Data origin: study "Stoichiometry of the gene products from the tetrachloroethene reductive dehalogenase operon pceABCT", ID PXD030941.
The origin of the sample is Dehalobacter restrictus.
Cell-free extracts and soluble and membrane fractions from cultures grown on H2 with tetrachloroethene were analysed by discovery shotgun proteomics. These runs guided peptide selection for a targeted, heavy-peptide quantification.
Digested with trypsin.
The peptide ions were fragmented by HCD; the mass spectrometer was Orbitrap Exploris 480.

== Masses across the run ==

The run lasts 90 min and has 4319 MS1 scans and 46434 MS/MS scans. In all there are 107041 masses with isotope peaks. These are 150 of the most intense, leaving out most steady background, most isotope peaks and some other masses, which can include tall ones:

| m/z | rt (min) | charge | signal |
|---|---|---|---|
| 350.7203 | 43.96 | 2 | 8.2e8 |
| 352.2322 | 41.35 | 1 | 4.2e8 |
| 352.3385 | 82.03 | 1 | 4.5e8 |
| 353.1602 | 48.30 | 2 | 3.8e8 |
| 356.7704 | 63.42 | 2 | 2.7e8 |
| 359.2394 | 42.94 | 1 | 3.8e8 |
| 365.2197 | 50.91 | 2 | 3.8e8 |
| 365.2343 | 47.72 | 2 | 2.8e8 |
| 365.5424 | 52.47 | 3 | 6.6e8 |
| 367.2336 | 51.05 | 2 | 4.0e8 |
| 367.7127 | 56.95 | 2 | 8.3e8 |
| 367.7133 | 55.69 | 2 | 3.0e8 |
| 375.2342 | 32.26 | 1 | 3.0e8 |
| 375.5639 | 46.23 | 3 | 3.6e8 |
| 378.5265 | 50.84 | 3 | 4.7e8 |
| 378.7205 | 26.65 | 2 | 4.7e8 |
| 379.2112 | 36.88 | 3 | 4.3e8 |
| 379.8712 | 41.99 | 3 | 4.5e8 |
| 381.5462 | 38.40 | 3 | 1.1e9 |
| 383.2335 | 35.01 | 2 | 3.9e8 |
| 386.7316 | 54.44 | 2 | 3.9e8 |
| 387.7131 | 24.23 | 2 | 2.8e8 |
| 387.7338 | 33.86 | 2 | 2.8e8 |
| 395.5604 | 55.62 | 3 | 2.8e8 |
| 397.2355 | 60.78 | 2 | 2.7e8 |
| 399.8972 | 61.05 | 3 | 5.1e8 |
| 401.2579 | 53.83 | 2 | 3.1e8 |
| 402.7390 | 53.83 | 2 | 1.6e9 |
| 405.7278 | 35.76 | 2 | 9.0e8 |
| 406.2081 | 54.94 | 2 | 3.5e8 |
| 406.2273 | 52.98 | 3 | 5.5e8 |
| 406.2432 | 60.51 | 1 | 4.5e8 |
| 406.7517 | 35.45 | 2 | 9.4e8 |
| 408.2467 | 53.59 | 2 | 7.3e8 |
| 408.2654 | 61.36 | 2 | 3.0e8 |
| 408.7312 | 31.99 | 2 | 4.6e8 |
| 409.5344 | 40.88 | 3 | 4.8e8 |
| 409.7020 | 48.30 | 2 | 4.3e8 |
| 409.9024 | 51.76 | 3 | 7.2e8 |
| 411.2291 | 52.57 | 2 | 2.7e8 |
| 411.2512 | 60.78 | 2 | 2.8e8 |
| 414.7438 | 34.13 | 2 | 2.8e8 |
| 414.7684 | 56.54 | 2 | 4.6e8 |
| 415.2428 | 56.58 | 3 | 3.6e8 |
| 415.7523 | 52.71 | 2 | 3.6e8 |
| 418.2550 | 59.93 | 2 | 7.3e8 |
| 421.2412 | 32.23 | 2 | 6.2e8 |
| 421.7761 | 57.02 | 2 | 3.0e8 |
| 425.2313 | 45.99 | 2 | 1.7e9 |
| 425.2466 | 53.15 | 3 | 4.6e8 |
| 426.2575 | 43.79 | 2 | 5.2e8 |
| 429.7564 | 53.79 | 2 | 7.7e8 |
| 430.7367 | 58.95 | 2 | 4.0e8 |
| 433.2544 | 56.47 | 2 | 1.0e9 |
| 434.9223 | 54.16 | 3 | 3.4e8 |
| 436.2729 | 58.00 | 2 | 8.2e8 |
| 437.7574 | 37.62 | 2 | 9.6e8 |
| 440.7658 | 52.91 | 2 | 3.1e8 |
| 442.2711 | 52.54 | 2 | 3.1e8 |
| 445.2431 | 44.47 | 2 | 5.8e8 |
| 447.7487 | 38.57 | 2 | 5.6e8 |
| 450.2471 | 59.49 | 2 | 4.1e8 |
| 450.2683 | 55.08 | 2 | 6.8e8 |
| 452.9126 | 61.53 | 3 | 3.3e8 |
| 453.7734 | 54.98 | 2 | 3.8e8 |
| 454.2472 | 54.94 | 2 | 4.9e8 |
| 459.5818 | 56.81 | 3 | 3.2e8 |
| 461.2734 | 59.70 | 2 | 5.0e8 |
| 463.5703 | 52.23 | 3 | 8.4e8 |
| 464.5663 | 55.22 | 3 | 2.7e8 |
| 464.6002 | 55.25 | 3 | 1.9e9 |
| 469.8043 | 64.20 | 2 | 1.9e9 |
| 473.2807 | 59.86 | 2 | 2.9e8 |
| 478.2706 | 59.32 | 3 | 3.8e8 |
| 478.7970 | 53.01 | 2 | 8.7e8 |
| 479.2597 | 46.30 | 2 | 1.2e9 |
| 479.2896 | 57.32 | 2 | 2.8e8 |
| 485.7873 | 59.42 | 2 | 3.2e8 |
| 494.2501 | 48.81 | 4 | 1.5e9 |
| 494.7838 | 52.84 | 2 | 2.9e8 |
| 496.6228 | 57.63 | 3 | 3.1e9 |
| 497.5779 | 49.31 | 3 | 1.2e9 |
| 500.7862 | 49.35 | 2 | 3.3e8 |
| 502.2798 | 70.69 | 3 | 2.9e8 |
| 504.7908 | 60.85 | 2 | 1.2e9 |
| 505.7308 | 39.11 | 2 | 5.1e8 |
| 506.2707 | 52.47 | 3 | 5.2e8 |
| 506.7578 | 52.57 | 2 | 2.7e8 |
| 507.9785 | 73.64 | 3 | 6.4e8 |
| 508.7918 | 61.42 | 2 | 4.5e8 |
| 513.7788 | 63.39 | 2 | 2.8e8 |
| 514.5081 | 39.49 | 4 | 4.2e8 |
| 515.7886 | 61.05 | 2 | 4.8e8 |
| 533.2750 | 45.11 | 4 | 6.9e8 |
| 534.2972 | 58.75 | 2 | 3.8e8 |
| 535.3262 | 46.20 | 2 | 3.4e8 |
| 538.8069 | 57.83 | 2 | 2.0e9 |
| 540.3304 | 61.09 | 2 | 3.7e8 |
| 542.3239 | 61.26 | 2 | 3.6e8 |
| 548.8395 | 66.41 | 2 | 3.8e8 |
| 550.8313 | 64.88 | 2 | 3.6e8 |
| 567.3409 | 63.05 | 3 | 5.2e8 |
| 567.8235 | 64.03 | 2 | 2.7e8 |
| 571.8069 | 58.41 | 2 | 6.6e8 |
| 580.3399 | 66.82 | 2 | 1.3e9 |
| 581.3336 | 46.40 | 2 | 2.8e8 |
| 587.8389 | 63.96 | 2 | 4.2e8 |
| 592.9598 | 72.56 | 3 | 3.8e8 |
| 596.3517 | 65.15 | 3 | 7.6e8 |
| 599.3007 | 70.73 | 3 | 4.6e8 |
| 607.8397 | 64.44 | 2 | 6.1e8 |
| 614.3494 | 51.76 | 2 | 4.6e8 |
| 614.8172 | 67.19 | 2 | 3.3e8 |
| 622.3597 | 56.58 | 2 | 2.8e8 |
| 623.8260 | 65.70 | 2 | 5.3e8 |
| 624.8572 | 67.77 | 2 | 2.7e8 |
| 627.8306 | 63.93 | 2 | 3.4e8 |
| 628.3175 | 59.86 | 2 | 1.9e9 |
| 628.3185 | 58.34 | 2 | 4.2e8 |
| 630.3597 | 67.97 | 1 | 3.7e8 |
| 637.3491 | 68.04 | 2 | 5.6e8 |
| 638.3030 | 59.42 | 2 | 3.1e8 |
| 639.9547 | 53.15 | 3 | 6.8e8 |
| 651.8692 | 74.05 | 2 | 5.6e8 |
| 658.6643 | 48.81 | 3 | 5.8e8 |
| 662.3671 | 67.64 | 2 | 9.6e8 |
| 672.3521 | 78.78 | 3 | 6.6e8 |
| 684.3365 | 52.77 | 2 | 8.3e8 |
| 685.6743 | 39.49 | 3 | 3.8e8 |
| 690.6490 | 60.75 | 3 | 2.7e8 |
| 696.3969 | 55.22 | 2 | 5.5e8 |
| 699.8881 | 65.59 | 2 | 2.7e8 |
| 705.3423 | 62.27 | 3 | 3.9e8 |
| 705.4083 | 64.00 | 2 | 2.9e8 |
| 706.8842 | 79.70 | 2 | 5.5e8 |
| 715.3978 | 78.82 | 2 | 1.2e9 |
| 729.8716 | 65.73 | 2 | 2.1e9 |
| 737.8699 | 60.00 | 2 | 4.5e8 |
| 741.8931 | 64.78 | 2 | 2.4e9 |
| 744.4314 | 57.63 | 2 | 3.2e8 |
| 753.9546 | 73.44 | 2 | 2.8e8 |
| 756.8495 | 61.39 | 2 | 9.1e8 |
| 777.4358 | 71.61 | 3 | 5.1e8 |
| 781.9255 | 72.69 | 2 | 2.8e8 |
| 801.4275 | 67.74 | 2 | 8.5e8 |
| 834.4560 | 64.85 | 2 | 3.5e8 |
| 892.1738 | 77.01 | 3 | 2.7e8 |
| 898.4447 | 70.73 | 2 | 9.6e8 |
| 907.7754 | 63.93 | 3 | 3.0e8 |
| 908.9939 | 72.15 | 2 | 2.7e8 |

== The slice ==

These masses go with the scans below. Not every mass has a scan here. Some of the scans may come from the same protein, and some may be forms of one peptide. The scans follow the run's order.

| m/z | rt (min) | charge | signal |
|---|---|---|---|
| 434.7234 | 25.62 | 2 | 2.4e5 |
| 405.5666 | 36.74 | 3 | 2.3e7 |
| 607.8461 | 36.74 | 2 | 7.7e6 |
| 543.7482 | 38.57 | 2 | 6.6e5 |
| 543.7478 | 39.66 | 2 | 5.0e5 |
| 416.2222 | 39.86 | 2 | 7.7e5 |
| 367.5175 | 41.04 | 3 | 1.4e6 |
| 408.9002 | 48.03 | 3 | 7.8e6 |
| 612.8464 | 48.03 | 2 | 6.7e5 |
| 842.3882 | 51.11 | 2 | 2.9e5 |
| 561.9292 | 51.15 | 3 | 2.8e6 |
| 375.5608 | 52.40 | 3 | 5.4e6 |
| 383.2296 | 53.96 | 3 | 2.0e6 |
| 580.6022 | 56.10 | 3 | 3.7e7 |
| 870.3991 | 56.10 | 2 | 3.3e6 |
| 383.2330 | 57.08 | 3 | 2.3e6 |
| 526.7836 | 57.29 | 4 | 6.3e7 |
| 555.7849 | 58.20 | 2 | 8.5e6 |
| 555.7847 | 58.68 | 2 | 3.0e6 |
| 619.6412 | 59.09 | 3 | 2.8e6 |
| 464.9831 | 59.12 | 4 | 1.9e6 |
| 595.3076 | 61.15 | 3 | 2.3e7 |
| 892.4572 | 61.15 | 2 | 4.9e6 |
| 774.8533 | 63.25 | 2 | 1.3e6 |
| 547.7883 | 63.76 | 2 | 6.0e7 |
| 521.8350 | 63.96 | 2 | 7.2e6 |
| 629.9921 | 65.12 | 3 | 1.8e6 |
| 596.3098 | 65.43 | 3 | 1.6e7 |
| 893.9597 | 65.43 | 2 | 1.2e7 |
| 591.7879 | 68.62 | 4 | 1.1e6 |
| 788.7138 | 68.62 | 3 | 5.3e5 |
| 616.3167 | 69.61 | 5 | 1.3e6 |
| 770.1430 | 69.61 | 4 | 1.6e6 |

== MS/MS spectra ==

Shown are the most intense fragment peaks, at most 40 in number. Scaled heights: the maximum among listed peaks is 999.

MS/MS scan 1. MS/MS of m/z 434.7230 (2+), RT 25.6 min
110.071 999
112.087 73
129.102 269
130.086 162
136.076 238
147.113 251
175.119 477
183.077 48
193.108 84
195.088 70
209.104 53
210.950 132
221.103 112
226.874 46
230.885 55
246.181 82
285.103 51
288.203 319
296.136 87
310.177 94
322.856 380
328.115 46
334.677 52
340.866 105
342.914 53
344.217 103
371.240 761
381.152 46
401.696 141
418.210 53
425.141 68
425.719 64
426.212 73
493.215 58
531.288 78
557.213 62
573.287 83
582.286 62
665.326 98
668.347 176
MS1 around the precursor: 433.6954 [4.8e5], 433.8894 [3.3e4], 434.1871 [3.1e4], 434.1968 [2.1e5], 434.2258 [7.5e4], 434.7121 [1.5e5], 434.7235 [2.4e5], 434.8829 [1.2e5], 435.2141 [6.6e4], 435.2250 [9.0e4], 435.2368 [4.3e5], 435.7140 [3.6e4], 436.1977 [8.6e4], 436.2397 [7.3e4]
Ions assigned: imm H at 110.071, y1 at 175.119, imm R-NH3 at 112.087, precursor-NH3++ at 426.212, b2 at 195.088, b4 at 425.141, precursor-H2O++ at 425.719
Ranked matches:
* HGDDLRR (50%)
* AQHQDIR isolated at M+1 (10%)
* none of these (40%)
More than one sequence is compatible with the scan.

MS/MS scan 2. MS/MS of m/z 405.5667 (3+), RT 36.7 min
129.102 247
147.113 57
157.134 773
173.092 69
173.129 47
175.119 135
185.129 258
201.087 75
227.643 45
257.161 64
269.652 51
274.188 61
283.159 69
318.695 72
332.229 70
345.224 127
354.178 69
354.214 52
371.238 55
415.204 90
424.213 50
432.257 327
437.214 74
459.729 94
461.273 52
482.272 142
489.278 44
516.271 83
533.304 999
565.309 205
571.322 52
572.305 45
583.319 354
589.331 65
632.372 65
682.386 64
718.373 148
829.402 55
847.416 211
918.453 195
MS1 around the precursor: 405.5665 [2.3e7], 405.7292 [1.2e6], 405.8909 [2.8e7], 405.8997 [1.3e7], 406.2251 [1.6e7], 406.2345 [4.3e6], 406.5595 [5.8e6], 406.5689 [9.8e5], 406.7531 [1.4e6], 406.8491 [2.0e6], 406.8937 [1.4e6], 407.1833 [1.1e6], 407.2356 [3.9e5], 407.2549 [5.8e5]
Ions assigned: y5 at 533.304, b6 at 583.319, y4 at 432.257, b6-H2O at 565.309, b5 at 482.272, y1 at 175.119, y3 at 345.224, int(PGAQ) at 354.178, b6-H2O++ at 283.159, y6 at 632.372, y2-NH3 at 257.161, b7 at 682.386, y2 at 274.188, b4 at 354.214
Ranked matches:
* KPGAQTVTSAVR (99%)

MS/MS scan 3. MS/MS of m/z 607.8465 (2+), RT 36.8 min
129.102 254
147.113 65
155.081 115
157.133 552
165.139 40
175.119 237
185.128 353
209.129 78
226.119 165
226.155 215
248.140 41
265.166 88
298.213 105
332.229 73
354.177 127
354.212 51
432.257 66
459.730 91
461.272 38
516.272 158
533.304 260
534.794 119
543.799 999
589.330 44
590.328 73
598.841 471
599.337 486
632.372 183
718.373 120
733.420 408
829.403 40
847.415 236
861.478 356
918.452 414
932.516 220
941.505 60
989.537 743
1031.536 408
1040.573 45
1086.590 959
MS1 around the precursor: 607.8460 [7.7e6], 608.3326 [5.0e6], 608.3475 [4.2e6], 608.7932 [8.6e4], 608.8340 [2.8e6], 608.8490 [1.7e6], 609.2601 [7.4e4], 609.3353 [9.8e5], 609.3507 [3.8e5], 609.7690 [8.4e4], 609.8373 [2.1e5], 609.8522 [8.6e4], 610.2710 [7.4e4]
The same neutral mass as scan 2, at another charge and at about the same time. The peaks in common include scan 2's b4, y1, y4, y5 and y6.
Ions assigned: y11++ at 543.799, y11 at 1086.590, y10 at 989.537, precursor-NH3++ at 599.337, precursor-H2O++ at 598.841, y7 at 733.420, y8 at 861.478, y5 at 533.304, y1 at 175.119, y9 at 932.516, b2 at 226.155, y6 at 632.372, int(PGA) at 226.119, int(PGAQ) at 354.177, y11-H2O++ at 534.794, int(PG) at 155.081, b3-H2O at 265.166, b2-NH3 at 209.129, y4 at 432.257, b10 at 941.505, b4 at 354.212, b11 at 1040.573
Ranked matches:
* KPGAQTVTSAVR (99%)

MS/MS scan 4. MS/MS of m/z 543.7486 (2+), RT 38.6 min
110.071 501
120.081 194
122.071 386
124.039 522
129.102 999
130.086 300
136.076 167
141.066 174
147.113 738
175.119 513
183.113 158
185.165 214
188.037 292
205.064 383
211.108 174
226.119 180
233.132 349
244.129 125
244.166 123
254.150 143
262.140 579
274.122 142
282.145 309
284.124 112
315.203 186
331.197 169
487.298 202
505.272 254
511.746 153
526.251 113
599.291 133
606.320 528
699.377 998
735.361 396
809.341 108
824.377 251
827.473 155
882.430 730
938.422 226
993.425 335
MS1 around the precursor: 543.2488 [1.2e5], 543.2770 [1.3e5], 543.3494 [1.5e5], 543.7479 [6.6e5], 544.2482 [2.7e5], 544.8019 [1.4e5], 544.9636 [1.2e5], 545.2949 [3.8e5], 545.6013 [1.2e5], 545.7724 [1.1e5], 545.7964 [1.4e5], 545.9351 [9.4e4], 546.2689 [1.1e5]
Ions assigned: y8 at 882.430, y6 at 606.320, y1 at 175.119, y7 at 735.361, b2 at 205.064, y5 at 505.272, imm F at 120.081, int(AAT-H2O) at 226.119, b2-CH4SO at 141.066, precursor-CH4SO++ at 511.746, int(AAT) at 244.129
Ranked matches:
* GM[Oxidation]FETSAATR (99%)

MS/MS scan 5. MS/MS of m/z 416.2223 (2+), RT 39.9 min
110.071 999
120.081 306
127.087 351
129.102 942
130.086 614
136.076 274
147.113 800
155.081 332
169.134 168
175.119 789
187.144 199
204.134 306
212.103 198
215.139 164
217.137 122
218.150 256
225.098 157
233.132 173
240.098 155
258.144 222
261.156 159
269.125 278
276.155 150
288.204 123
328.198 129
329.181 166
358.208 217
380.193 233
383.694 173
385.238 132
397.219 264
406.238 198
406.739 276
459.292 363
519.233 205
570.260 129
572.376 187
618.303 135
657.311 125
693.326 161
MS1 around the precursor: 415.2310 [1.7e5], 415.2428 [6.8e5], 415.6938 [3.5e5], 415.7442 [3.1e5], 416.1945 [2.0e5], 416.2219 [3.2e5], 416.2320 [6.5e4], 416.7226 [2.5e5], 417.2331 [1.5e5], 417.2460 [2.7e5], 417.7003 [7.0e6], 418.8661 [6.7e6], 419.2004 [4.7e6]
Ions assigned: imm H at 110.071, y1-H2O at 129.102, y1 at 147.113, y1-NH3 at 130.086, imm F at 120.081, y2-H2O at 258.144, y3-H2O at 329.181, b2 at 225.098, y2 at 276.155
Ranked matches:
* HSLFAEK (90%)

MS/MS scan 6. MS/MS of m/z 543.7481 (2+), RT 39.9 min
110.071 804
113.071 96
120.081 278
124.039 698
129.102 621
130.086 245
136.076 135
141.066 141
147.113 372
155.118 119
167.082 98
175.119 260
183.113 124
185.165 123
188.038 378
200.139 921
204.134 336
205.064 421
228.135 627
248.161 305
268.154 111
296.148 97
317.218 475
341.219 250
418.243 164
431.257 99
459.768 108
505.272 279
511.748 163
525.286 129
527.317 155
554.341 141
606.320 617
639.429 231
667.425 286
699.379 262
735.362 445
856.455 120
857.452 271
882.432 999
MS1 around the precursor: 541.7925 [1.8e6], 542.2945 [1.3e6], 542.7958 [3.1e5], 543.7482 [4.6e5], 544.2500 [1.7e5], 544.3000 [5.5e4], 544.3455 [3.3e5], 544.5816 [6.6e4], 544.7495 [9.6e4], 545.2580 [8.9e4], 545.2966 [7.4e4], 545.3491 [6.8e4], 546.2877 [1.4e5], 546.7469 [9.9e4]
Same precursor as scan 4. The peaks in common include scan 4's b2, y1, y5, y6, y7 and y8.
Ions assigned: y8 at 882.432, y6 at 606.320, y7 at 735.362, b2 at 205.064, y5 at 505.272, imm F at 120.081, y1 at 175.119, y4 at 418.243, precursor-CH4SO++ at 511.748, b2-CH4SO at 141.066
Ranked matches:
* GM[Oxidation]FETSAATR (99%)

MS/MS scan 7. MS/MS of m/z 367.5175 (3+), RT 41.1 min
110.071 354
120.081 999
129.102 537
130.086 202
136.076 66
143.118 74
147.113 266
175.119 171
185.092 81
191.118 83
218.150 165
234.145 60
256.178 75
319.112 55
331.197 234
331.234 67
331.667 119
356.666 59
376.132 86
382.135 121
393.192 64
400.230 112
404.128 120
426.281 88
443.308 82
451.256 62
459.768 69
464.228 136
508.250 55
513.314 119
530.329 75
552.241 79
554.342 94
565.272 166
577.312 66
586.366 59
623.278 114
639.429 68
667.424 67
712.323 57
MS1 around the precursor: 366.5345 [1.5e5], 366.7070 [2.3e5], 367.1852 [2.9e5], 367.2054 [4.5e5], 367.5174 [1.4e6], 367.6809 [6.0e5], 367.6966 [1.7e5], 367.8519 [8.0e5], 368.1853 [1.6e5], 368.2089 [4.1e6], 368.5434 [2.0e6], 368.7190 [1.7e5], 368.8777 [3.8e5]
Ions assigned: imm F at 120.081, y1-H2O at 129.102, imm H at 110.071, y1 at 147.113, y3 at 331.197, y1-NH3 at 130.086, int(HED) at 382.135, a2 at 191.118, int(PS) at 185.092, y2 at 234.145, y6++ at 356.666, y6 at 712.323
Ranked matches:
* FAGLHEDPSK (75%)
* none of these (25%)

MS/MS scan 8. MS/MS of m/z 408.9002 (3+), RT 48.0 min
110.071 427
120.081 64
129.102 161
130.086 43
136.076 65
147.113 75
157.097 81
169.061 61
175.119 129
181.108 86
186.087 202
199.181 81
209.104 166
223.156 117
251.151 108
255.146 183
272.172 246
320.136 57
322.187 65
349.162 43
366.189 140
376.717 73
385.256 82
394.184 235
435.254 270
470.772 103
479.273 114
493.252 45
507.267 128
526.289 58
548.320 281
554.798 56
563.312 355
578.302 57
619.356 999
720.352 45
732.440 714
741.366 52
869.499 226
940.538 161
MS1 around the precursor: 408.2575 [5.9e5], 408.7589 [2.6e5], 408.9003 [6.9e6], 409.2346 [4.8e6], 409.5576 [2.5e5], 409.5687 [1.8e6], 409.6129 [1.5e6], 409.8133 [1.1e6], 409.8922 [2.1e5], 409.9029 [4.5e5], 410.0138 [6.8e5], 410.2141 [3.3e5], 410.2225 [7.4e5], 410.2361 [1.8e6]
Ions assigned: y5 at 619.356, y6 at 732.440, imm H at 110.071, y10++ at 563.312, y4 at 548.320, y7++ at 435.254, y2 at 272.172, int(GQAH) at 394.184, y7 at 869.499, int(GQ) at 186.087, y2-NH3 at 255.146, int(AH) at 209.104, y8 at 940.538, a2 at 129.102, y1 at 175.119, int(HI-CO) at 223.156, int(HI) at 251.151, y8++ at 470.772, int(AH-CO) at 181.108, y3 at 385.256, b2 at 157.097, imm Y at 136.076, int(AHI) at 322.187, y9-NH3++ at 526.289, y10-NH3++ at 554.798, b5 at 493.252
Ranked matches:
* VGQAHIAYIPR (99%)

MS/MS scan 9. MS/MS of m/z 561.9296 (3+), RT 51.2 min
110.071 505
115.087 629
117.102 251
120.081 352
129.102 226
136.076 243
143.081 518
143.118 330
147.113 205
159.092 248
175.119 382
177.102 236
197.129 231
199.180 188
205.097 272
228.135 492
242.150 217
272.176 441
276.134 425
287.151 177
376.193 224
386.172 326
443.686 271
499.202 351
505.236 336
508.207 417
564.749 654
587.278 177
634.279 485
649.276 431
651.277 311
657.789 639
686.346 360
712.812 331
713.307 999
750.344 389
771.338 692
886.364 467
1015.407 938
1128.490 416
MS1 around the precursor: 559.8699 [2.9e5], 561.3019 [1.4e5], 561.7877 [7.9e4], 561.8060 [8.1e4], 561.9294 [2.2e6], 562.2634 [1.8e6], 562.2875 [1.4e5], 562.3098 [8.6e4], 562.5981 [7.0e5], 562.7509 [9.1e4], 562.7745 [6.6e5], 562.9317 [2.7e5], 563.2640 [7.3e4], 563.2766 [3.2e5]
Ions assigned: y11-NH3++ at 713.307, y8 at 1015.407, y6 at 771.338, y9++ at 564.749, y10++ at 657.789, a2 at 115.087, b2 at 143.081, imm H at 110.071, int(VQ) at 228.135, y5 at 634.279, y7 at 886.364, y10-NH3++ at 649.276, y8++ at 508.207, y9 at 1128.490, y1 at 175.119, y8-H2O++ at 499.202, y4 at 505.236, y11-H2O++ at 712.812, y6++ at 386.172, y7++ at 443.686, imm W at 159.092, y3 at 376.193, b3 at 242.150
Ranked matches:
* AAVQWIEDHEESNR (99%)

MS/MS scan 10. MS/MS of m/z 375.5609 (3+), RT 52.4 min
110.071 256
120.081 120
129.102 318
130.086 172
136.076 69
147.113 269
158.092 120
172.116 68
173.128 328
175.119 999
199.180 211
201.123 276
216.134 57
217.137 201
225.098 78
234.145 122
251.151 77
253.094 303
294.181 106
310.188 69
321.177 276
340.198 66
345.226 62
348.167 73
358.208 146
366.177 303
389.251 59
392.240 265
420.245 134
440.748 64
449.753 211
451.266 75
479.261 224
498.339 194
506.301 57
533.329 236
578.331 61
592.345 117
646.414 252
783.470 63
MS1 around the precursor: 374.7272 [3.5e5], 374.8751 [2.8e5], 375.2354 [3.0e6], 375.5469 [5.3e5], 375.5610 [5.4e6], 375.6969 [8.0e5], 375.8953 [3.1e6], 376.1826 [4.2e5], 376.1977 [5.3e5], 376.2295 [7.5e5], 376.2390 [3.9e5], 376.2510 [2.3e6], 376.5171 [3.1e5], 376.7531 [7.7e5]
Ions assigned: y1-H2O at 129.102, int(IDH) at 366.177, int(DH) at 253.094, y3 at 321.177, y1 at 147.113, y7++ at 392.240, imm H at 110.071, y6 at 646.414, y5 at 533.329, b4 at 479.261, a2 at 199.180, y8++ at 449.753, y1-NH3 at 130.086, y4 at 420.245, y2 at 234.145, b5 at 592.345, int(DH-CO) at 225.098, int(HL) at 251.151, a4 at 451.266, y8-H2O++ at 440.748, y7 at 783.470, y2-H2O at 216.134
Ranked matches:
* LIDHLLVSSK (99%)

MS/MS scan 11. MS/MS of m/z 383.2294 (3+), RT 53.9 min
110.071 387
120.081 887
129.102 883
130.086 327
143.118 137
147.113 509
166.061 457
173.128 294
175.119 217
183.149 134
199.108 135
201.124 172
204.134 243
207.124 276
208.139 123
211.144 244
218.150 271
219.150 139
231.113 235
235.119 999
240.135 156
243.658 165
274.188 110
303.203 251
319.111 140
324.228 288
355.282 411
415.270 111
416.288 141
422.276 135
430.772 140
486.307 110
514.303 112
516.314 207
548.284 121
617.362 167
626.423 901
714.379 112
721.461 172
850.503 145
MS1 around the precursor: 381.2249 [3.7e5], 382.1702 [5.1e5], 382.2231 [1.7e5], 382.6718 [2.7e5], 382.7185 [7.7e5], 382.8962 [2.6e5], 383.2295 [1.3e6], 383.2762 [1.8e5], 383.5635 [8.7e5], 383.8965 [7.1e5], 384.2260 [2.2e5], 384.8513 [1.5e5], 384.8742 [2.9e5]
Ions assigned: imm F at 120.081, y1-H2O at 129.102, y1 at 147.113, y1-NH3 at 130.086, a2 at 173.128, b2 at 201.124, y6 at 721.461, y7 at 850.503, y3 at 422.276
Ranked matches:
* ISPESVIFKK (85%)
* none of these (15%)

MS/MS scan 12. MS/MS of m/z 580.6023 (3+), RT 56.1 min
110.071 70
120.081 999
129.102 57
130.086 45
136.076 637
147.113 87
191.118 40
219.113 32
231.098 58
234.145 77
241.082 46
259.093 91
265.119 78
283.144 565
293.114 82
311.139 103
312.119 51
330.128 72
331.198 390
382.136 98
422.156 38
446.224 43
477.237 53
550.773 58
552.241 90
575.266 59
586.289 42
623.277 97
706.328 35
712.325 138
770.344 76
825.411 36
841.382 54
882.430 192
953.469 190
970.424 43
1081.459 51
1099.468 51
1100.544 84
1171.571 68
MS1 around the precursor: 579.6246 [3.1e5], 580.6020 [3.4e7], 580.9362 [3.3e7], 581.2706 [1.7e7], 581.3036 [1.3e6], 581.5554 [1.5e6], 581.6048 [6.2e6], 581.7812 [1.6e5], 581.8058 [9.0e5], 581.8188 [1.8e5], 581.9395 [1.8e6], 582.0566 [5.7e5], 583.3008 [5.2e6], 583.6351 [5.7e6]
Ions assigned: imm F at 120.081, imm Y at 136.076, a2 at 283.144, y3 at 331.198, y8 at 882.430, y9 at 953.469, y6 at 712.325, b2 at 311.139, int(HED) at 382.136, int(EE) at 259.093, y1 at 147.113, y10 at 1100.544, int(YE) at 293.114, int(YE-CO) at 265.119, y2 at 234.145, int(EEA) at 330.128, imm H at 110.071, y11 at 1171.571, y5 at 575.266, int(EE-CO) at 231.098, y10++ at 550.773, y1-H2O at 129.102, y9++ at 477.237, int(EEA-H2O) at 312.119, int(EE-H2O) at 241.082, y1-NH3 at 130.086, y4 at 446.224, y11++ at 586.289, int(AF-CO) at 191.118, int(YEE) at 422.156, y7 at 825.411, y13-H2O++ at 706.328, int(AF) at 219.113
Ranked matches:
* FYEEAFAGLHEDPSK (99%)

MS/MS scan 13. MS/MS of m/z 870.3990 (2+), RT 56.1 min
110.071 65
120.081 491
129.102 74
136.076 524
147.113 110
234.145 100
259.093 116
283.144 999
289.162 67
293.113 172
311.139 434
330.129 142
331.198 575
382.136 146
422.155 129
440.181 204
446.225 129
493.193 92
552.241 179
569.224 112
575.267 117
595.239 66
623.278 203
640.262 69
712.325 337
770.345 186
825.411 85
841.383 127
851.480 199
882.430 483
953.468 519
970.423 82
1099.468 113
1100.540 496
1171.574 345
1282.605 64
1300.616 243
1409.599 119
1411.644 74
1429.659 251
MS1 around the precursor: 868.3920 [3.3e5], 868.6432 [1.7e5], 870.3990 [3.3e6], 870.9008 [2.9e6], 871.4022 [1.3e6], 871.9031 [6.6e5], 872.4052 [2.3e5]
The same neutral mass as scan 12, in a different charge state and at about the same time. Shared peaks include scan 12's y4, y5, y6, y7, y8, y9, y10 and y11.
Ions assigned: a2 at 283.144, y3 at 331.198, imm Y at 136.076, y9 at 953.468, y10 at 1100.540, imm F at 120.081, y8 at 882.430, b2 at 311.139, y11 at 1171.574, y6 at 712.325, y13 at 1429.659, y12 at 1300.616, b3 at 440.181, int(YE) at 293.113, int(HED) at 382.136, int(EEA) at 330.129, int(YEE) at 422.155, y4 at 446.225, b12 at 1409.599, y5 at 575.267, int(EE) at 259.093, b4 at 569.224, y1 at 147.113, y2 at 234.145, int(YEEA) at 493.193, y7 at 825.411, y13-H2O at 1411.644, y1-H2O at 129.102, b5 at 640.262, imm H at 110.071, y12-H2O at 1282.605
Ranked matches:
* FYEEAFAGLHEDPSK (99%)

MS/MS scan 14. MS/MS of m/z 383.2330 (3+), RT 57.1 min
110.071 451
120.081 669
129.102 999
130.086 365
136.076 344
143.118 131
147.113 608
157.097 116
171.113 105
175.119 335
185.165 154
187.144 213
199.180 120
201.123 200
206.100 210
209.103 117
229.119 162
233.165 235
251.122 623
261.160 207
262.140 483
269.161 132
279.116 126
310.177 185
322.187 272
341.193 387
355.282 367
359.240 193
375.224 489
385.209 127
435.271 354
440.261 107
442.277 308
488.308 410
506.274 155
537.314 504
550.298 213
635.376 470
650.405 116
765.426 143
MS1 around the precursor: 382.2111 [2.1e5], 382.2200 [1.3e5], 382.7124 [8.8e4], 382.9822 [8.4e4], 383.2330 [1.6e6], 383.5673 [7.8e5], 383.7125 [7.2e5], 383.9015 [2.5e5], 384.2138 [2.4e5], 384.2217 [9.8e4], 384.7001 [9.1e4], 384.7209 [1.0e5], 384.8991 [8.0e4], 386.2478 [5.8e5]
Ions assigned: y1-H2O at 129.102, y1 at 147.113, y5 at 537.314, imm H at 110.071, y3 at 341.193, y1-NH3 at 130.086, y7 at 765.426, y5++ at 269.161, a2 at 143.118, int(GVLD) at 385.209, y6 at 650.405, y4 at 440.261, b2 at 171.113
Ranked matches:
* LGVLDIPVHGK (99%)
Further peaks fit a co-eluting peptide: AHILPLM[Oxidation]ALR [z=3] - y1 at 175.119, b2 at 209.103, b3 at 322.187, y3 at 359.240, b4 at 435.271, y4 at 506.274

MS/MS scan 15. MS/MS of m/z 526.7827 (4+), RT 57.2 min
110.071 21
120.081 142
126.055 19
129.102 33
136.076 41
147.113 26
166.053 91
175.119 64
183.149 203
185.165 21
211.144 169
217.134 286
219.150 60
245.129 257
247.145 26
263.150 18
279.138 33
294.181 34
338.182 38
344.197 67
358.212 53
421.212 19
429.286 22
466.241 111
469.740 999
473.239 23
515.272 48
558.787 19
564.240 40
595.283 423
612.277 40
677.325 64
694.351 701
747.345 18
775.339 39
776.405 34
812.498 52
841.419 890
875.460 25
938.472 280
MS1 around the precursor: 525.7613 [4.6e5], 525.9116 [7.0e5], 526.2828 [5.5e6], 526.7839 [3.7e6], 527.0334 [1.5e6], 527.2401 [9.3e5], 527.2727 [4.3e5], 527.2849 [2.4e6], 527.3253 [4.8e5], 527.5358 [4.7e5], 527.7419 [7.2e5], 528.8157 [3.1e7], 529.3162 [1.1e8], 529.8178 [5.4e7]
Ions assigned: imm F at 120.081, b5 at 677.325, y10++ at 515.272, imm Y at 136.076, b4 at 564.240, y2 at 294.181, y1-H2O at 129.102, y1 at 147.113, b7 at 875.460, y11++ at 558.787
Ranked matches:
* ERYDLVVLSPGPGKPSDFK (90%)
Further peaks fit a co-eluting peptide: LPFVEQYR [z=2] - y1 at 175.119, b2 at 211.144, y2 at 338.182, b3 at 358.212, y3 at 466.241, y4 at 595.283, y5 at 694.351, y6 at 841.419, y7 at 938.472

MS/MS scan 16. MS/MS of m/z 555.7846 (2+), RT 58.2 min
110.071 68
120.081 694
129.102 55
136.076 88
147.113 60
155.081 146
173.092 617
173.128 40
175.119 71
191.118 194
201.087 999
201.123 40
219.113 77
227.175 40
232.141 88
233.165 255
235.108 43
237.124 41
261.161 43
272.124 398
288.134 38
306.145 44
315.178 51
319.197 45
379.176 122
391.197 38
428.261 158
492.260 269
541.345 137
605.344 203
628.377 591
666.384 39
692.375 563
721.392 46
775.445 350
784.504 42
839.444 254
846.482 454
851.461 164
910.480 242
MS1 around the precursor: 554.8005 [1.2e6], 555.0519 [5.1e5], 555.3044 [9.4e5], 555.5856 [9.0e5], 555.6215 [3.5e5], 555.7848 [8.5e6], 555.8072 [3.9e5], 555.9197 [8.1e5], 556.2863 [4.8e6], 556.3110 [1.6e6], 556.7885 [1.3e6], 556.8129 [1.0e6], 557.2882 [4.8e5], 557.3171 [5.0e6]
Ions assigned: b2 at 201.087, imm F at 120.081, a2 at 173.092, y6-CH4SO at 628.377, y6 at 692.375, y8-CH4SO at 846.482, b3 at 272.124, y7-CH4SO at 775.445, y4 at 492.260, y7 at 839.444, y8 at 910.480, y5 at 605.344, int(AF-CO) at 191.118, y4-CH4SO at 428.261, y5-CH4SO at 541.345, y3 at 379.176, y2 at 232.141, int(AF) at 219.113, y1 at 175.119, y3-CH4SO at 315.178, int(AFS) at 306.145, int(FS) at 235.108, int(SL-CO) at 173.128, int(SL) at 201.123, int(LI) at 227.175, int(AFS-H2O) at 288.134
Ranked matches:
* AEAFSLIM[Oxidation]GR (99%)

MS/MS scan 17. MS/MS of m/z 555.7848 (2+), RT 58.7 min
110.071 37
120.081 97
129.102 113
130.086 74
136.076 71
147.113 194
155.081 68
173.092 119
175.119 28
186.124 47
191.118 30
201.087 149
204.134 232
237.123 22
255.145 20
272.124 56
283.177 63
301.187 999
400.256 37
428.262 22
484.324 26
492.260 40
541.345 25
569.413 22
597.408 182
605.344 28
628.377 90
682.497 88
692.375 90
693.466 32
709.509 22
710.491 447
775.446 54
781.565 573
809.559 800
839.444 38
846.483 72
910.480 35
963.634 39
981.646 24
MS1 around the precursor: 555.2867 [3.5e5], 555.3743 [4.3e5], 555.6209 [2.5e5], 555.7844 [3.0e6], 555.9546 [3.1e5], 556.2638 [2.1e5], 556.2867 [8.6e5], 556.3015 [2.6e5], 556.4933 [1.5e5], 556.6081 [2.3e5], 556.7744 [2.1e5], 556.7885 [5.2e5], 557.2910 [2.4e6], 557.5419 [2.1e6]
Same precursor as scan 16. Shared peaks include that scan's b2, b3, y1, y4, y5, y6, y7 and y8.
Ions assigned: b2 at 201.087, a2 at 173.092, imm F at 120.081, y6-CH4SO at 628.377, y6 at 692.375, y8-CH4SO at 846.483, b3 at 272.124, y7-CH4SO at 775.446, y4 at 492.260, y7 at 839.444, y8 at 910.480, y5 at 605.344, y1 at 175.119, y5-CH4SO at 541.345, y4-CH4SO at 428.262
Ranked matches:
* AEAFSLIM[Oxidation]GR (90%)
Further peaks fit a co-eluting peptide: RLLTILVPGK [z=2] - y1 at 147.113, y2 at 204.134, y3 at 301.187, y4 at 400.256, b4 at 484.324, b5 at 597.408, b6 at 710.491, b7 at 809.559, b9 at 963.634

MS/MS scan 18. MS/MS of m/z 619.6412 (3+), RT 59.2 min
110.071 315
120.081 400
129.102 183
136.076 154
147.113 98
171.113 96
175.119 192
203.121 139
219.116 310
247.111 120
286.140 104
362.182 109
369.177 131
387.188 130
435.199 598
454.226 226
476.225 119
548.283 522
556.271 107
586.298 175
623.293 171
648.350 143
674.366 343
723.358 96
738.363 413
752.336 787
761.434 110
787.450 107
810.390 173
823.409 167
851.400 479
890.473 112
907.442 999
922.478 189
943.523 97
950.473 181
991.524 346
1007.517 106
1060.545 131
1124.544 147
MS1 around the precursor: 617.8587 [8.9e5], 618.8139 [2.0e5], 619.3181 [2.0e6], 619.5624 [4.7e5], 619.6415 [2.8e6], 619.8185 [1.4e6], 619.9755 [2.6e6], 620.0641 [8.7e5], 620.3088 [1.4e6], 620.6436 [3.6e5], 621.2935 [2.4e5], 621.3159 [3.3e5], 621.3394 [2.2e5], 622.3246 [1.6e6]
Ions assigned: y7 at 907.442, b6 at 752.336, b7 at 851.400, imm F at 120.081, imm H at 110.071, y7++ at 454.226, y1 at 175.119, a8 at 922.478, b8 at 950.473, y4 at 586.298, y6 at 810.390, b5 at 623.293, a7 at 823.409, imm Y at 136.076, b4 at 476.225, y5++ at 362.182, y5 at 723.358
Ranked matches:
* RGDFFEVVPSHTFYR (99%)

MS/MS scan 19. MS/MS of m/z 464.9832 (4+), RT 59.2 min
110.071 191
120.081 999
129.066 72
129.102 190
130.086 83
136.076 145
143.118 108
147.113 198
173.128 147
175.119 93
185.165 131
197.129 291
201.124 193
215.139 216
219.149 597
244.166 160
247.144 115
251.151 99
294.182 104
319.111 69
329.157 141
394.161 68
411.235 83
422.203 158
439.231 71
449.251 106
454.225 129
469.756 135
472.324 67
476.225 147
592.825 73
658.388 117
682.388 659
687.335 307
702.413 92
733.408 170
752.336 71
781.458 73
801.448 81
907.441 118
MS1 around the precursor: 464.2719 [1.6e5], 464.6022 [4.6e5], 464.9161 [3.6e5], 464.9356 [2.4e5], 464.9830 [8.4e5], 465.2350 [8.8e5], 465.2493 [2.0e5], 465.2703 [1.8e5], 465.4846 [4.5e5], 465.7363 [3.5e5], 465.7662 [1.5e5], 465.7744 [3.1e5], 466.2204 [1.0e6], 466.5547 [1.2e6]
Same neutral mass as scan 18, in a different charge state and at about the same time. Recurring here: that scan's b4, b6, y1, y7 and y7++.
Ions assigned: imm F at 120.081, imm H at 110.071, b4 at 476.225, imm Y at 136.076, b3 at 329.157, y7++ at 454.225, y7 at 907.441, y1 at 175.119, b6 at 752.336
Ranked matches:
* RGDFFEVVPSHTFYR (90%)

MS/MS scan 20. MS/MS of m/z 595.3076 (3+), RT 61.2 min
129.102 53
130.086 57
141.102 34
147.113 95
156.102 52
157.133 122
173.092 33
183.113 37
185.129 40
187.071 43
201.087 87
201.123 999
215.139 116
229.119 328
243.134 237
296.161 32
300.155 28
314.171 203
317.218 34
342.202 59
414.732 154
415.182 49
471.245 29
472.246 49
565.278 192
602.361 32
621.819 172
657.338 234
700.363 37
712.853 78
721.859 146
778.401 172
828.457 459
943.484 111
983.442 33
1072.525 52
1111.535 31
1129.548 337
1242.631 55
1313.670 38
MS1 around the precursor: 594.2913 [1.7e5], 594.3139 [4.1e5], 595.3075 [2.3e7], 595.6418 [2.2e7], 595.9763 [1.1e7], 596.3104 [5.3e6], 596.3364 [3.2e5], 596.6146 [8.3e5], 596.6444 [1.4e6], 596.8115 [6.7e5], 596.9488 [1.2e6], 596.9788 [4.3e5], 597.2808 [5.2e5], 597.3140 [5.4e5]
Ions assigned: a2 at 201.123, y7 at 828.457, y10 at 1129.548, b2 at 229.119, int(LE) at 243.134, y12++ at 657.338, int(LEA) at 314.171, y10++ at 565.278, y14++ at 778.401, y11++ at 621.819, y7++ at 414.732, y13++ at 721.859, int(AI-CO) at 157.133, int(LE-CO) at 215.139, y8 at 943.484, y1 at 147.113, int(EA) at 201.087, y13-H2O++ at 712.853, b3 at 342.202, y1-NH3 at 130.086, y11 at 1242.631, y1-H2O at 129.102, y9 at 1072.525, int(IGED) at 415.182, y8++ at 472.246, int(GE) at 187.071, int(AI) at 185.129, y12 at 1313.670, y3 at 317.218, int(EA-CO) at 173.092, y5 at 602.361, int(LEA-H2O) at 296.161, y10-H2O at 1111.535, b4 at 471.245, int(IGE) at 300.155
Ranked matches:
* DILEAIGEDPEREGLK (99%)

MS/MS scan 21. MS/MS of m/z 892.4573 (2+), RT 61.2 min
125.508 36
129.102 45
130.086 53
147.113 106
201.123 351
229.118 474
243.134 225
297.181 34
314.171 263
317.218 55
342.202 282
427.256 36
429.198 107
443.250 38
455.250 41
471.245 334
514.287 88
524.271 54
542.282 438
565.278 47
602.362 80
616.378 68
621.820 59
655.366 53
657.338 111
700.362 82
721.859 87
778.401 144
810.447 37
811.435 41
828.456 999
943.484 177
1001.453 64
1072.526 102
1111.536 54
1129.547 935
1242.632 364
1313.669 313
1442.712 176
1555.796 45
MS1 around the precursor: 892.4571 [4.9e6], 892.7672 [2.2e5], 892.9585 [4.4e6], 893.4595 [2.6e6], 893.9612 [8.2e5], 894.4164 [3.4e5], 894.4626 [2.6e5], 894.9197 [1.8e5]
The same neutral mass as scan 20, in a different charge state and at about the same time. Recurring here: that scan's y10, y10++, y11, y11++, y12, y12++, y13++ and y14++.
Ions assigned: y7 at 828.456, y10 at 1129.547, b2 at 229.118, b5 at 542.282, y11 at 1242.632, a2 at 201.123, b4 at 471.245, y12 at 1313.669, b3 at 342.202, int(LEA) at 314.171, int(LE) at 243.134, y8 at 943.484, y13 at 1442.712, y14++ at 778.401, y12++ at 657.338, y1 at 147.113, y9 at 1072.526, a5 at 514.287, y13++ at 721.859, y5 at 602.362, y11++ at 621.820, y3 at 317.218, b5-H2O at 524.271, y10-H2O at 1111.536, b6 at 655.366, y1-NH3 at 130.086, y10++ at 565.278, y14 at 1555.796, y1-H2O at 129.102, y7-NH3 at 811.435, a4 at 443.250, y7-H2O at 810.447, int(ILEA) at 427.256
Ranked matches:
* DILEAIGEDPEREGLK (99%)

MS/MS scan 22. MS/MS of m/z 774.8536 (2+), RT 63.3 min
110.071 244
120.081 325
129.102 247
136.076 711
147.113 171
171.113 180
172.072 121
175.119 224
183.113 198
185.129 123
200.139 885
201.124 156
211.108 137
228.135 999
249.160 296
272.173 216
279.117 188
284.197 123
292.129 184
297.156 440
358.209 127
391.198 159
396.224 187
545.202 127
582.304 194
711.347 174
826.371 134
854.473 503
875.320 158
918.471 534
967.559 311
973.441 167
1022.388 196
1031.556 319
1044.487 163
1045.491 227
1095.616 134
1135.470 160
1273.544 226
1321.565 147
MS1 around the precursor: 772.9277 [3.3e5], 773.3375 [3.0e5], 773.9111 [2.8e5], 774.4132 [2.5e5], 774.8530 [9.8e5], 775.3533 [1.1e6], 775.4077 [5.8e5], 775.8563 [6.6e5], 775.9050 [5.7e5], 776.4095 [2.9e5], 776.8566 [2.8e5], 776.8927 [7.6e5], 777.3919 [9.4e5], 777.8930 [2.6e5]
Ions assigned: b2 at 228.135, a2 at 200.139, b3-H2O at 297.156, imm F at 120.081, imm H at 110.071, y8 at 1022.388, b4-H2O at 396.224, y9 at 1135.470, y7 at 875.320, y11 at 1321.565, b2-NH3 at 211.108, y4 at 545.202
Ranked matches:
* NLSVLFSENHEEM (90%)

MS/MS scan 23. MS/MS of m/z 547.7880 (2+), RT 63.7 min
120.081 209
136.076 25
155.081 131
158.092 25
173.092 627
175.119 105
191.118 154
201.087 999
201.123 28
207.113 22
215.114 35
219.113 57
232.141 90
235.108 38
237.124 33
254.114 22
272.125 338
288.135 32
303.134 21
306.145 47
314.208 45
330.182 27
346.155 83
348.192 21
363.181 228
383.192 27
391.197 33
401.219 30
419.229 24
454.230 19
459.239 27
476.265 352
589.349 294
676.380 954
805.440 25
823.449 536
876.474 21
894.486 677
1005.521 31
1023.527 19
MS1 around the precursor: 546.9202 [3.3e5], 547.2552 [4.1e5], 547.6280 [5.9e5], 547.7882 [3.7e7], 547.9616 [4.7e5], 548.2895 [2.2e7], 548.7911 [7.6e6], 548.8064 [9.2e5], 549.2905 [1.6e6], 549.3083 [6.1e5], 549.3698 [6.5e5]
Relative to scan 16, this peptide measures about 15.99 Da lighter. The peaks in common include that scan's b2, b3, y1 and y2. Moved by the same mass: scan 16's y3 to 363.181, y4 to 476.265, y5 to 589.349, y6 to 676.380, y7 to 823.449.
Ions assigned: b2 at 201.087, y6 at 676.380, y8 at 894.486, a2 at 173.092, y7 at 823.449, y4 at 476.265, b3 at 272.125, y5 at 589.349, y3 at 363.181, imm F at 120.081, int(AF-CO) at 191.118, y1 at 175.119, y2 at 232.141, y3-NH3 at 346.155, int(AF) at 219.113, int(AFS) at 306.145, int(SLI) at 314.208, int(FS) at 235.108, y2-NH3 at 215.114, int(AFS-H2O) at 288.135, y9-H2O at 1005.521, int(SL) at 201.123, y4-NH3 at 459.239, y6-NH3++ at 330.182, y1-NH3 at 158.092, y7-H2O at 805.440, int(AFSL) at 419.229, b3-H2O at 254.114, int(FS-CO) at 207.113, y8-H2O at 876.474, int(FSL) at 348.192, y9 at 1023.527
Ranked matches:
* AEAFSLIMGR (99%)

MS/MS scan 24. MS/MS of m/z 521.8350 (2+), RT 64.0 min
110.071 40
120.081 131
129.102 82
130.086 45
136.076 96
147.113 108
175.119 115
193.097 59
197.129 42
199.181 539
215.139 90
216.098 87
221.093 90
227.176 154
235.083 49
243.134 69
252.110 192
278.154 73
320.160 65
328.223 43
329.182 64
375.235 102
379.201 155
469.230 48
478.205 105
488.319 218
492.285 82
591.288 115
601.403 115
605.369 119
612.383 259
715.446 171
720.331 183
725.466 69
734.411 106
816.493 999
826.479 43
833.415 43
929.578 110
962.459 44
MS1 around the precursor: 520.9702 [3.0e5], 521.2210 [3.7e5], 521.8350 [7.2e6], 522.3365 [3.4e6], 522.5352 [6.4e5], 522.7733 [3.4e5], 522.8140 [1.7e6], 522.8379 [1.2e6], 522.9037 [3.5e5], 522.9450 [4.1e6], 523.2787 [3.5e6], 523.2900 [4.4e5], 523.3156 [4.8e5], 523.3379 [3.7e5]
Ions assigned: y7 at 816.493, a2 at 199.181, y4 at 488.319, y6 at 715.446, b2 at 227.176, y5 at 601.403, y1 at 175.119, y8 at 929.578, y3 at 375.235, int(IT) at 215.139, int(TN) at 216.098, int(ITN) at 329.182, b3 at 328.223, int(IT-H2O) at 197.129
Ranked matches:
* IITNILSIR (99%)

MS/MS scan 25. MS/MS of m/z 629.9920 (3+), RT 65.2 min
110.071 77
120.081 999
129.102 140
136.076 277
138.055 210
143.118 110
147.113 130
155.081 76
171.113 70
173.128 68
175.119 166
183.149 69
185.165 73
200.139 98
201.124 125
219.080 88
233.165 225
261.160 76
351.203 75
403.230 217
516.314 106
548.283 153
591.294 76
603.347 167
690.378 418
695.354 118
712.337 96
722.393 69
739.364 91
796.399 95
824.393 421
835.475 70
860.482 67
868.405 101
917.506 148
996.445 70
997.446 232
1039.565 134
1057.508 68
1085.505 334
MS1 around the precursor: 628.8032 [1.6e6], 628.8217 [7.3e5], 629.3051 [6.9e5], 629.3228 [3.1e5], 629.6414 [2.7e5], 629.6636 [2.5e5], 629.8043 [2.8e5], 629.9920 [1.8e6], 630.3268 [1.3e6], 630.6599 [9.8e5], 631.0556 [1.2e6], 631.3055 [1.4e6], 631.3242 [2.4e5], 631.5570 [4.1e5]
Ions assigned: imm F at 120.081, b6 at 824.393, y7 at 690.378, b9 at 1085.505, imm Y at 136.076, y4 at 403.230, y6 at 603.347, b4 at 548.283, y10 at 917.506, y1-H2O at 129.102, y1 at 147.113, y2-NH3 at 201.124, b5 at 695.354, int(GL-CO) at 143.118, y5 at 516.314, y2-H2O at 200.139, a6 at 796.399, int(GL) at 171.113, a9 at 1057.508, y9 at 860.482
Ranked matches:
* IRYDFEFGGLSSLGQAK (99%)

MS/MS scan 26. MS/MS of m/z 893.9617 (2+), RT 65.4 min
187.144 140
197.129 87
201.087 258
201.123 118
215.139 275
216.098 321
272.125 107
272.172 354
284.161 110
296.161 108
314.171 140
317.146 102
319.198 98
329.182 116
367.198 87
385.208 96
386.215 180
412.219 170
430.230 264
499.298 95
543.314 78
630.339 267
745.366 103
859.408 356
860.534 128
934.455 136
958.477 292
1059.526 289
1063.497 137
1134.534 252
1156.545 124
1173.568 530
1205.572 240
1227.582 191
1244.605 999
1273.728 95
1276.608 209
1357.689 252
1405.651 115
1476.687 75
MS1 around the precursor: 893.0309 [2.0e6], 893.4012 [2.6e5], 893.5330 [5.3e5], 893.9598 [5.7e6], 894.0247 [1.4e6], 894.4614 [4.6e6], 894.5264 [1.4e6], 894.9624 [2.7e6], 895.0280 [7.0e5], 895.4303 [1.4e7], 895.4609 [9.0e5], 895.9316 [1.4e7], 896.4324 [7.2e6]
Ions assigned: y11 at 1244.605, y10 at 1173.568, y7 at 859.408, y2 at 272.172, int(SQ) at 216.098, y8 at 958.477, y9 at 1059.526, b2 at 215.139, y5 at 630.339, b4 at 430.230, y12 at 1357.689, y11-NH3 at 1227.582, y3 at 386.215, b4-H2O at 412.219, a2 at 187.144, y10-NH3 at 1156.545, int(TV) at 201.123, int(SQI) at 329.182, b3-H2O at 284.161, y6 at 745.366, int(TSQ) at 317.146, y4 at 499.298, b2-H2O at 197.129, b5 at 543.314
Ranked matches:
* LTSQIANTVNDMLNPR (99%)

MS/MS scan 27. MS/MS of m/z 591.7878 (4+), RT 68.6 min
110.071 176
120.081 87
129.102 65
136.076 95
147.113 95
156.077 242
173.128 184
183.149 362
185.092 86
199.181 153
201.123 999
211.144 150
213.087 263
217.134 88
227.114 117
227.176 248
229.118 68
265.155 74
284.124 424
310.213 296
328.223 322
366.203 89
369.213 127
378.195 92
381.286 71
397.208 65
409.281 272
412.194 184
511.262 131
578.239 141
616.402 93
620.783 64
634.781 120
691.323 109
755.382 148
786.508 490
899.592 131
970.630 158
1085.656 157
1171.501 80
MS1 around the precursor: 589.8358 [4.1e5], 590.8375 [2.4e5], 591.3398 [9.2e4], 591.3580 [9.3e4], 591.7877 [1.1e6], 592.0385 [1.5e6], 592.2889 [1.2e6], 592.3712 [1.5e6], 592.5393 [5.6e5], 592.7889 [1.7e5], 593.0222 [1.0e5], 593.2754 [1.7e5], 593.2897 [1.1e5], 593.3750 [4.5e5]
Ions assigned: a2 at 201.123, y1 at 156.077, y4 at 412.194, imm H at 110.071, y7 at 755.382, y5 at 511.262, y2 at 227.114, imm Y at 136.076, y7++ at 378.195, imm F at 120.081, b2 at 229.118
Ranked matches:
* DIPIYSMC[Carbamidomethyl]EHHLLPFVGQAH (90%)

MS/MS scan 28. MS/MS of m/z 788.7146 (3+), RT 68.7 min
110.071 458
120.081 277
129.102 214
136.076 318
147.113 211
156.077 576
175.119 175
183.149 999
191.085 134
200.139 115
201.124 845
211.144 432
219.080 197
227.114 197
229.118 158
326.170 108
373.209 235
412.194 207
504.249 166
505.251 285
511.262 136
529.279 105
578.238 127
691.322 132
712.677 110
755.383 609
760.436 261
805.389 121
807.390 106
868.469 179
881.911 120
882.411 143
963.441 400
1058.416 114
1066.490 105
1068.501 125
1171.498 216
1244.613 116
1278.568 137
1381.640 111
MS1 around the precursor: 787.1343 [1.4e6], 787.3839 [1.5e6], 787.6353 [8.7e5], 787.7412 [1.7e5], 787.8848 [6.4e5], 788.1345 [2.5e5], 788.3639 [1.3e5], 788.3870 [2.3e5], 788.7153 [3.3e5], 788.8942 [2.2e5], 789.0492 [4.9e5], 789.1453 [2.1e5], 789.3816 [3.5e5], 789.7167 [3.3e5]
The same neutral mass as scan 27, at another charge and at about the same time. Recurring here: scan 27's b2, y1, y2, y4, y5 and y7.
Ions assigned: int(IP-CO) at 183.149, a2 at 201.124, y7 at 755.383, y1 at 156.077, imm H at 110.071, int(IP) at 211.144, y16++ at 963.441, imm Y at 136.076, imm F at 120.081, y4 at 412.194, int(SM) at 219.080, y2 at 227.114, y8 at 868.469, b2 at 229.118, y15++ M+1 at 882.411, y5 at 511.262, int(SM-CO) at 191.085, y18++ at 1068.501, y15++ at 881.911, y18+++ at 712.677, b3 at 326.170, int(PFVGQ) at 529.279
Ranked matches:
* DIPIYSMC[Carbamidomethyl]EHHLLPFVGQAH (99%)

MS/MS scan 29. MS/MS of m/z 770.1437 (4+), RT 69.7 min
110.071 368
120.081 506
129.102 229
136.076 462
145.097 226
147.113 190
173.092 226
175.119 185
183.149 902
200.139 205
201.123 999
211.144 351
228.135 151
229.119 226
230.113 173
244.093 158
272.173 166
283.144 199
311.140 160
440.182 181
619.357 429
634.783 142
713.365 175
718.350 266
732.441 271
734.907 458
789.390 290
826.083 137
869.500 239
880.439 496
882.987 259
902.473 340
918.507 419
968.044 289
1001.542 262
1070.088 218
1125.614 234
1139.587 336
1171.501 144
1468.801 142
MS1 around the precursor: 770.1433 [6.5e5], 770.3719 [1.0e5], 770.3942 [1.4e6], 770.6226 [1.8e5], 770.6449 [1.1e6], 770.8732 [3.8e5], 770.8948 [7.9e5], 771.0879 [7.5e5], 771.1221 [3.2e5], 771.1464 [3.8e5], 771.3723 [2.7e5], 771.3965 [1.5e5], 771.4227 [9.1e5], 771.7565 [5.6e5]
Compared with scan 27, this peptide measures about 713.42 Da heavier. Recurring here: that scan's b2. Moved by the same mass, divided by the ion's charge: scan 27's y1 to 869.500 (y7 here), y4 to 1125.614 (y10 here), y7 to 1468.801 (y13 here), y7++ to 734.907 (y13++ here).
Ions assigned: a2 at 201.123, int(IP-CO) at 183.149, imm F at 120.081, y22+++ at 880.439, imm Y at 136.076, y13++ at 734.907, y5 at 619.357, imm H at 110.071, int(IP) at 211.144, y6 at 732.441, y7 at 869.500, y10 at 1125.614, b2 at 229.119, y1 at 175.119, y2 at 272.173, y13 at 1468.801, y21+++ at 826.083
Ranked matches:
* DIPIYSMC[Carbamidomethyl]EHHLLPFVGQAHIAYIPR (90%)

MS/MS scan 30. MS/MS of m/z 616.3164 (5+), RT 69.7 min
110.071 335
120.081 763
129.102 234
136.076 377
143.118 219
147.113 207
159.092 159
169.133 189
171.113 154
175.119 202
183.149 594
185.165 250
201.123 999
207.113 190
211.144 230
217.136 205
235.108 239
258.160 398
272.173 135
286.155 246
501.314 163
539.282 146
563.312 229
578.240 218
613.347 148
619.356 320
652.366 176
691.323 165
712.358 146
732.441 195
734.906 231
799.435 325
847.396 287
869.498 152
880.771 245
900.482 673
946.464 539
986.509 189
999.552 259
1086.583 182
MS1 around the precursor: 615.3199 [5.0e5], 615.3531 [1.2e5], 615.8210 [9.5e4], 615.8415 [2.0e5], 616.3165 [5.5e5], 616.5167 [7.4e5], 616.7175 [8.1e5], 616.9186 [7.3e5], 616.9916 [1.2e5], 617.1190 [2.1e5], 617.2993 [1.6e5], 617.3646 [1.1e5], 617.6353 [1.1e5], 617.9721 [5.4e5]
Same neutral mass as scan 29, in a different charge state and at about the same time. Shared peaks include that scan's y1, y2, y5, y6, y7 and y13++.
Ions assigned: a2 at 201.123, imm F at 120.081, imm Y at 136.076, imm H at 110.071, y5 at 619.356, y13++ at 734.906, y10++ at 563.312, y1 at 175.119, y6 at 732.441, y7 at 869.498, y2 at 272.173
Ranked matches:
* DIPIYSMC[Carbamidomethyl]EHHLLPFVGQAHIAYIPR (90%)

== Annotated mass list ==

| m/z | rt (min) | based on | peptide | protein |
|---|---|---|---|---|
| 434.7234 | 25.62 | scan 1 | HGDDLRR (uncertain) | - |
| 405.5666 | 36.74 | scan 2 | KPGAQTVTSAVR | folE |
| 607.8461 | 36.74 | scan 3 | KPGAQTVTSAVR | folE |
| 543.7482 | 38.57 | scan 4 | GM[Oxidation]FETSAATR | folE |
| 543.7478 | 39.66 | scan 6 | GM[Oxidation]FETSAATR | folE |
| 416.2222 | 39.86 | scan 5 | HSLFAEK | Anthranilate synthase (A0A857DHQ5) |
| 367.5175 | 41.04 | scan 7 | FAGLHEDPSK (uncertain) | folE, if the peptide is right |
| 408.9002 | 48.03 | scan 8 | VGQAHIAYIPR | folE |
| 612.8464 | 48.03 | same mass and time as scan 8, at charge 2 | VGQAHIAYIPR | folE |
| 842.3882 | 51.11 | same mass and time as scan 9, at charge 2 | AAVQWIEDHEESNR | Anthranilate synthase (A0A857DHQ5) |
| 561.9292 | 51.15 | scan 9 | AAVQWIEDHEESNR | Anthranilate synthase (A0A857DHQ5) |
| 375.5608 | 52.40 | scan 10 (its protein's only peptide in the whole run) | LIDHLLVSSK | TetR family transcriptional regulator (A0A857DDK4) (rests on one peptide) |
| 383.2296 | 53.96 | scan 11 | ISPESVIFKK | Anthranilate synthase (A0A857DHQ5) |
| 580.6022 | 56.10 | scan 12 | FYEEAFAGLHEDPSK | folE |
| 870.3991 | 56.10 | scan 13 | FYEEAFAGLHEDPSK | folE |
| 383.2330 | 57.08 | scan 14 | LGVLDIPVHGK | Anthranilate synthase (A0A857DHQ5) |
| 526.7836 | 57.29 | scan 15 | ERYDLVVLSPGPGKPSDFK | Anthranilate synthase (A0A857DHQ5) |
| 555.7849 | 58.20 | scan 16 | AEAFSLIM[Oxidation]GR | folE |
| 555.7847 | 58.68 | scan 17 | AEAFSLIM[Oxidation]GR | folE |
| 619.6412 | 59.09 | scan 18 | RGDFFEVVPSHTFYR | Anthranilate synthase (A0A857DHQ5) |
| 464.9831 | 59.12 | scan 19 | RGDFFEVVPSHTFYR | Anthranilate synthase (A0A857DHQ5) |
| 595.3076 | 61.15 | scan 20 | DILEAIGEDPEREGLK | folE |
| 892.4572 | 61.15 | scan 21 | DILEAIGEDPEREGLK | folE |
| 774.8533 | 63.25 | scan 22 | NLSVLFSENHEEM | folE |
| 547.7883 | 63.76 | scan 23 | AEAFSLIMGR | folE |
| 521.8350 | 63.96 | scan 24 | IITNILSIR | Anthranilate synthase (A0A857DHQ5) |
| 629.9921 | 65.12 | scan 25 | IRYDFEFGGLSSLGQAK | Anthranilate synthase (A0A857DHQ5) |
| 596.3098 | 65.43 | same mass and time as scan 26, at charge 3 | LTSQIANTVNDMLNPR | folE |
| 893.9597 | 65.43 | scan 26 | LTSQIANTVNDMLNPR | folE |
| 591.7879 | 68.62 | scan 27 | DIPIYSMC[Carbamidomethyl]EHHLLPFVGQAH | folE |
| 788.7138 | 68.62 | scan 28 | DIPIYSMC[Carbamidomethyl]EHHLLPFVGQAH | folE |
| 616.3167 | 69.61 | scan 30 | DIPIYSMC[Carbamidomethyl]EHHLLPFVGQAHIAYIPR | folE |
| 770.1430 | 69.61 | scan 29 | DIPIYSMC[Carbamidomethyl]EHHLLPFVGQAHIAYIPR | folE |

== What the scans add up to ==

- Scans 2, 3, 4, 6, 8, 12, 13, 16, 17, 20, 21, 22, 23, 26, 27, 28, 29 and 30: 10 peptides of GTP cyclohydrolase 1 (folE, A0A857DJC2). These scans cover residues 15-30, 39-66, 71-96, 123-138 and 158-189 of its 190 residues. Scan 7 may belong here too.
- Scans 5, 9, 11, 14, 15, 18, 19, 24 and 25: 8 peptides of Anthranilate synthase (GQ588_07245, A0A857DHQ5). These scans cover residues 202-218, 260-274, 428-441, 575-593, 626-636, 642-651, 661-667 and 714-722 of its 728 residues.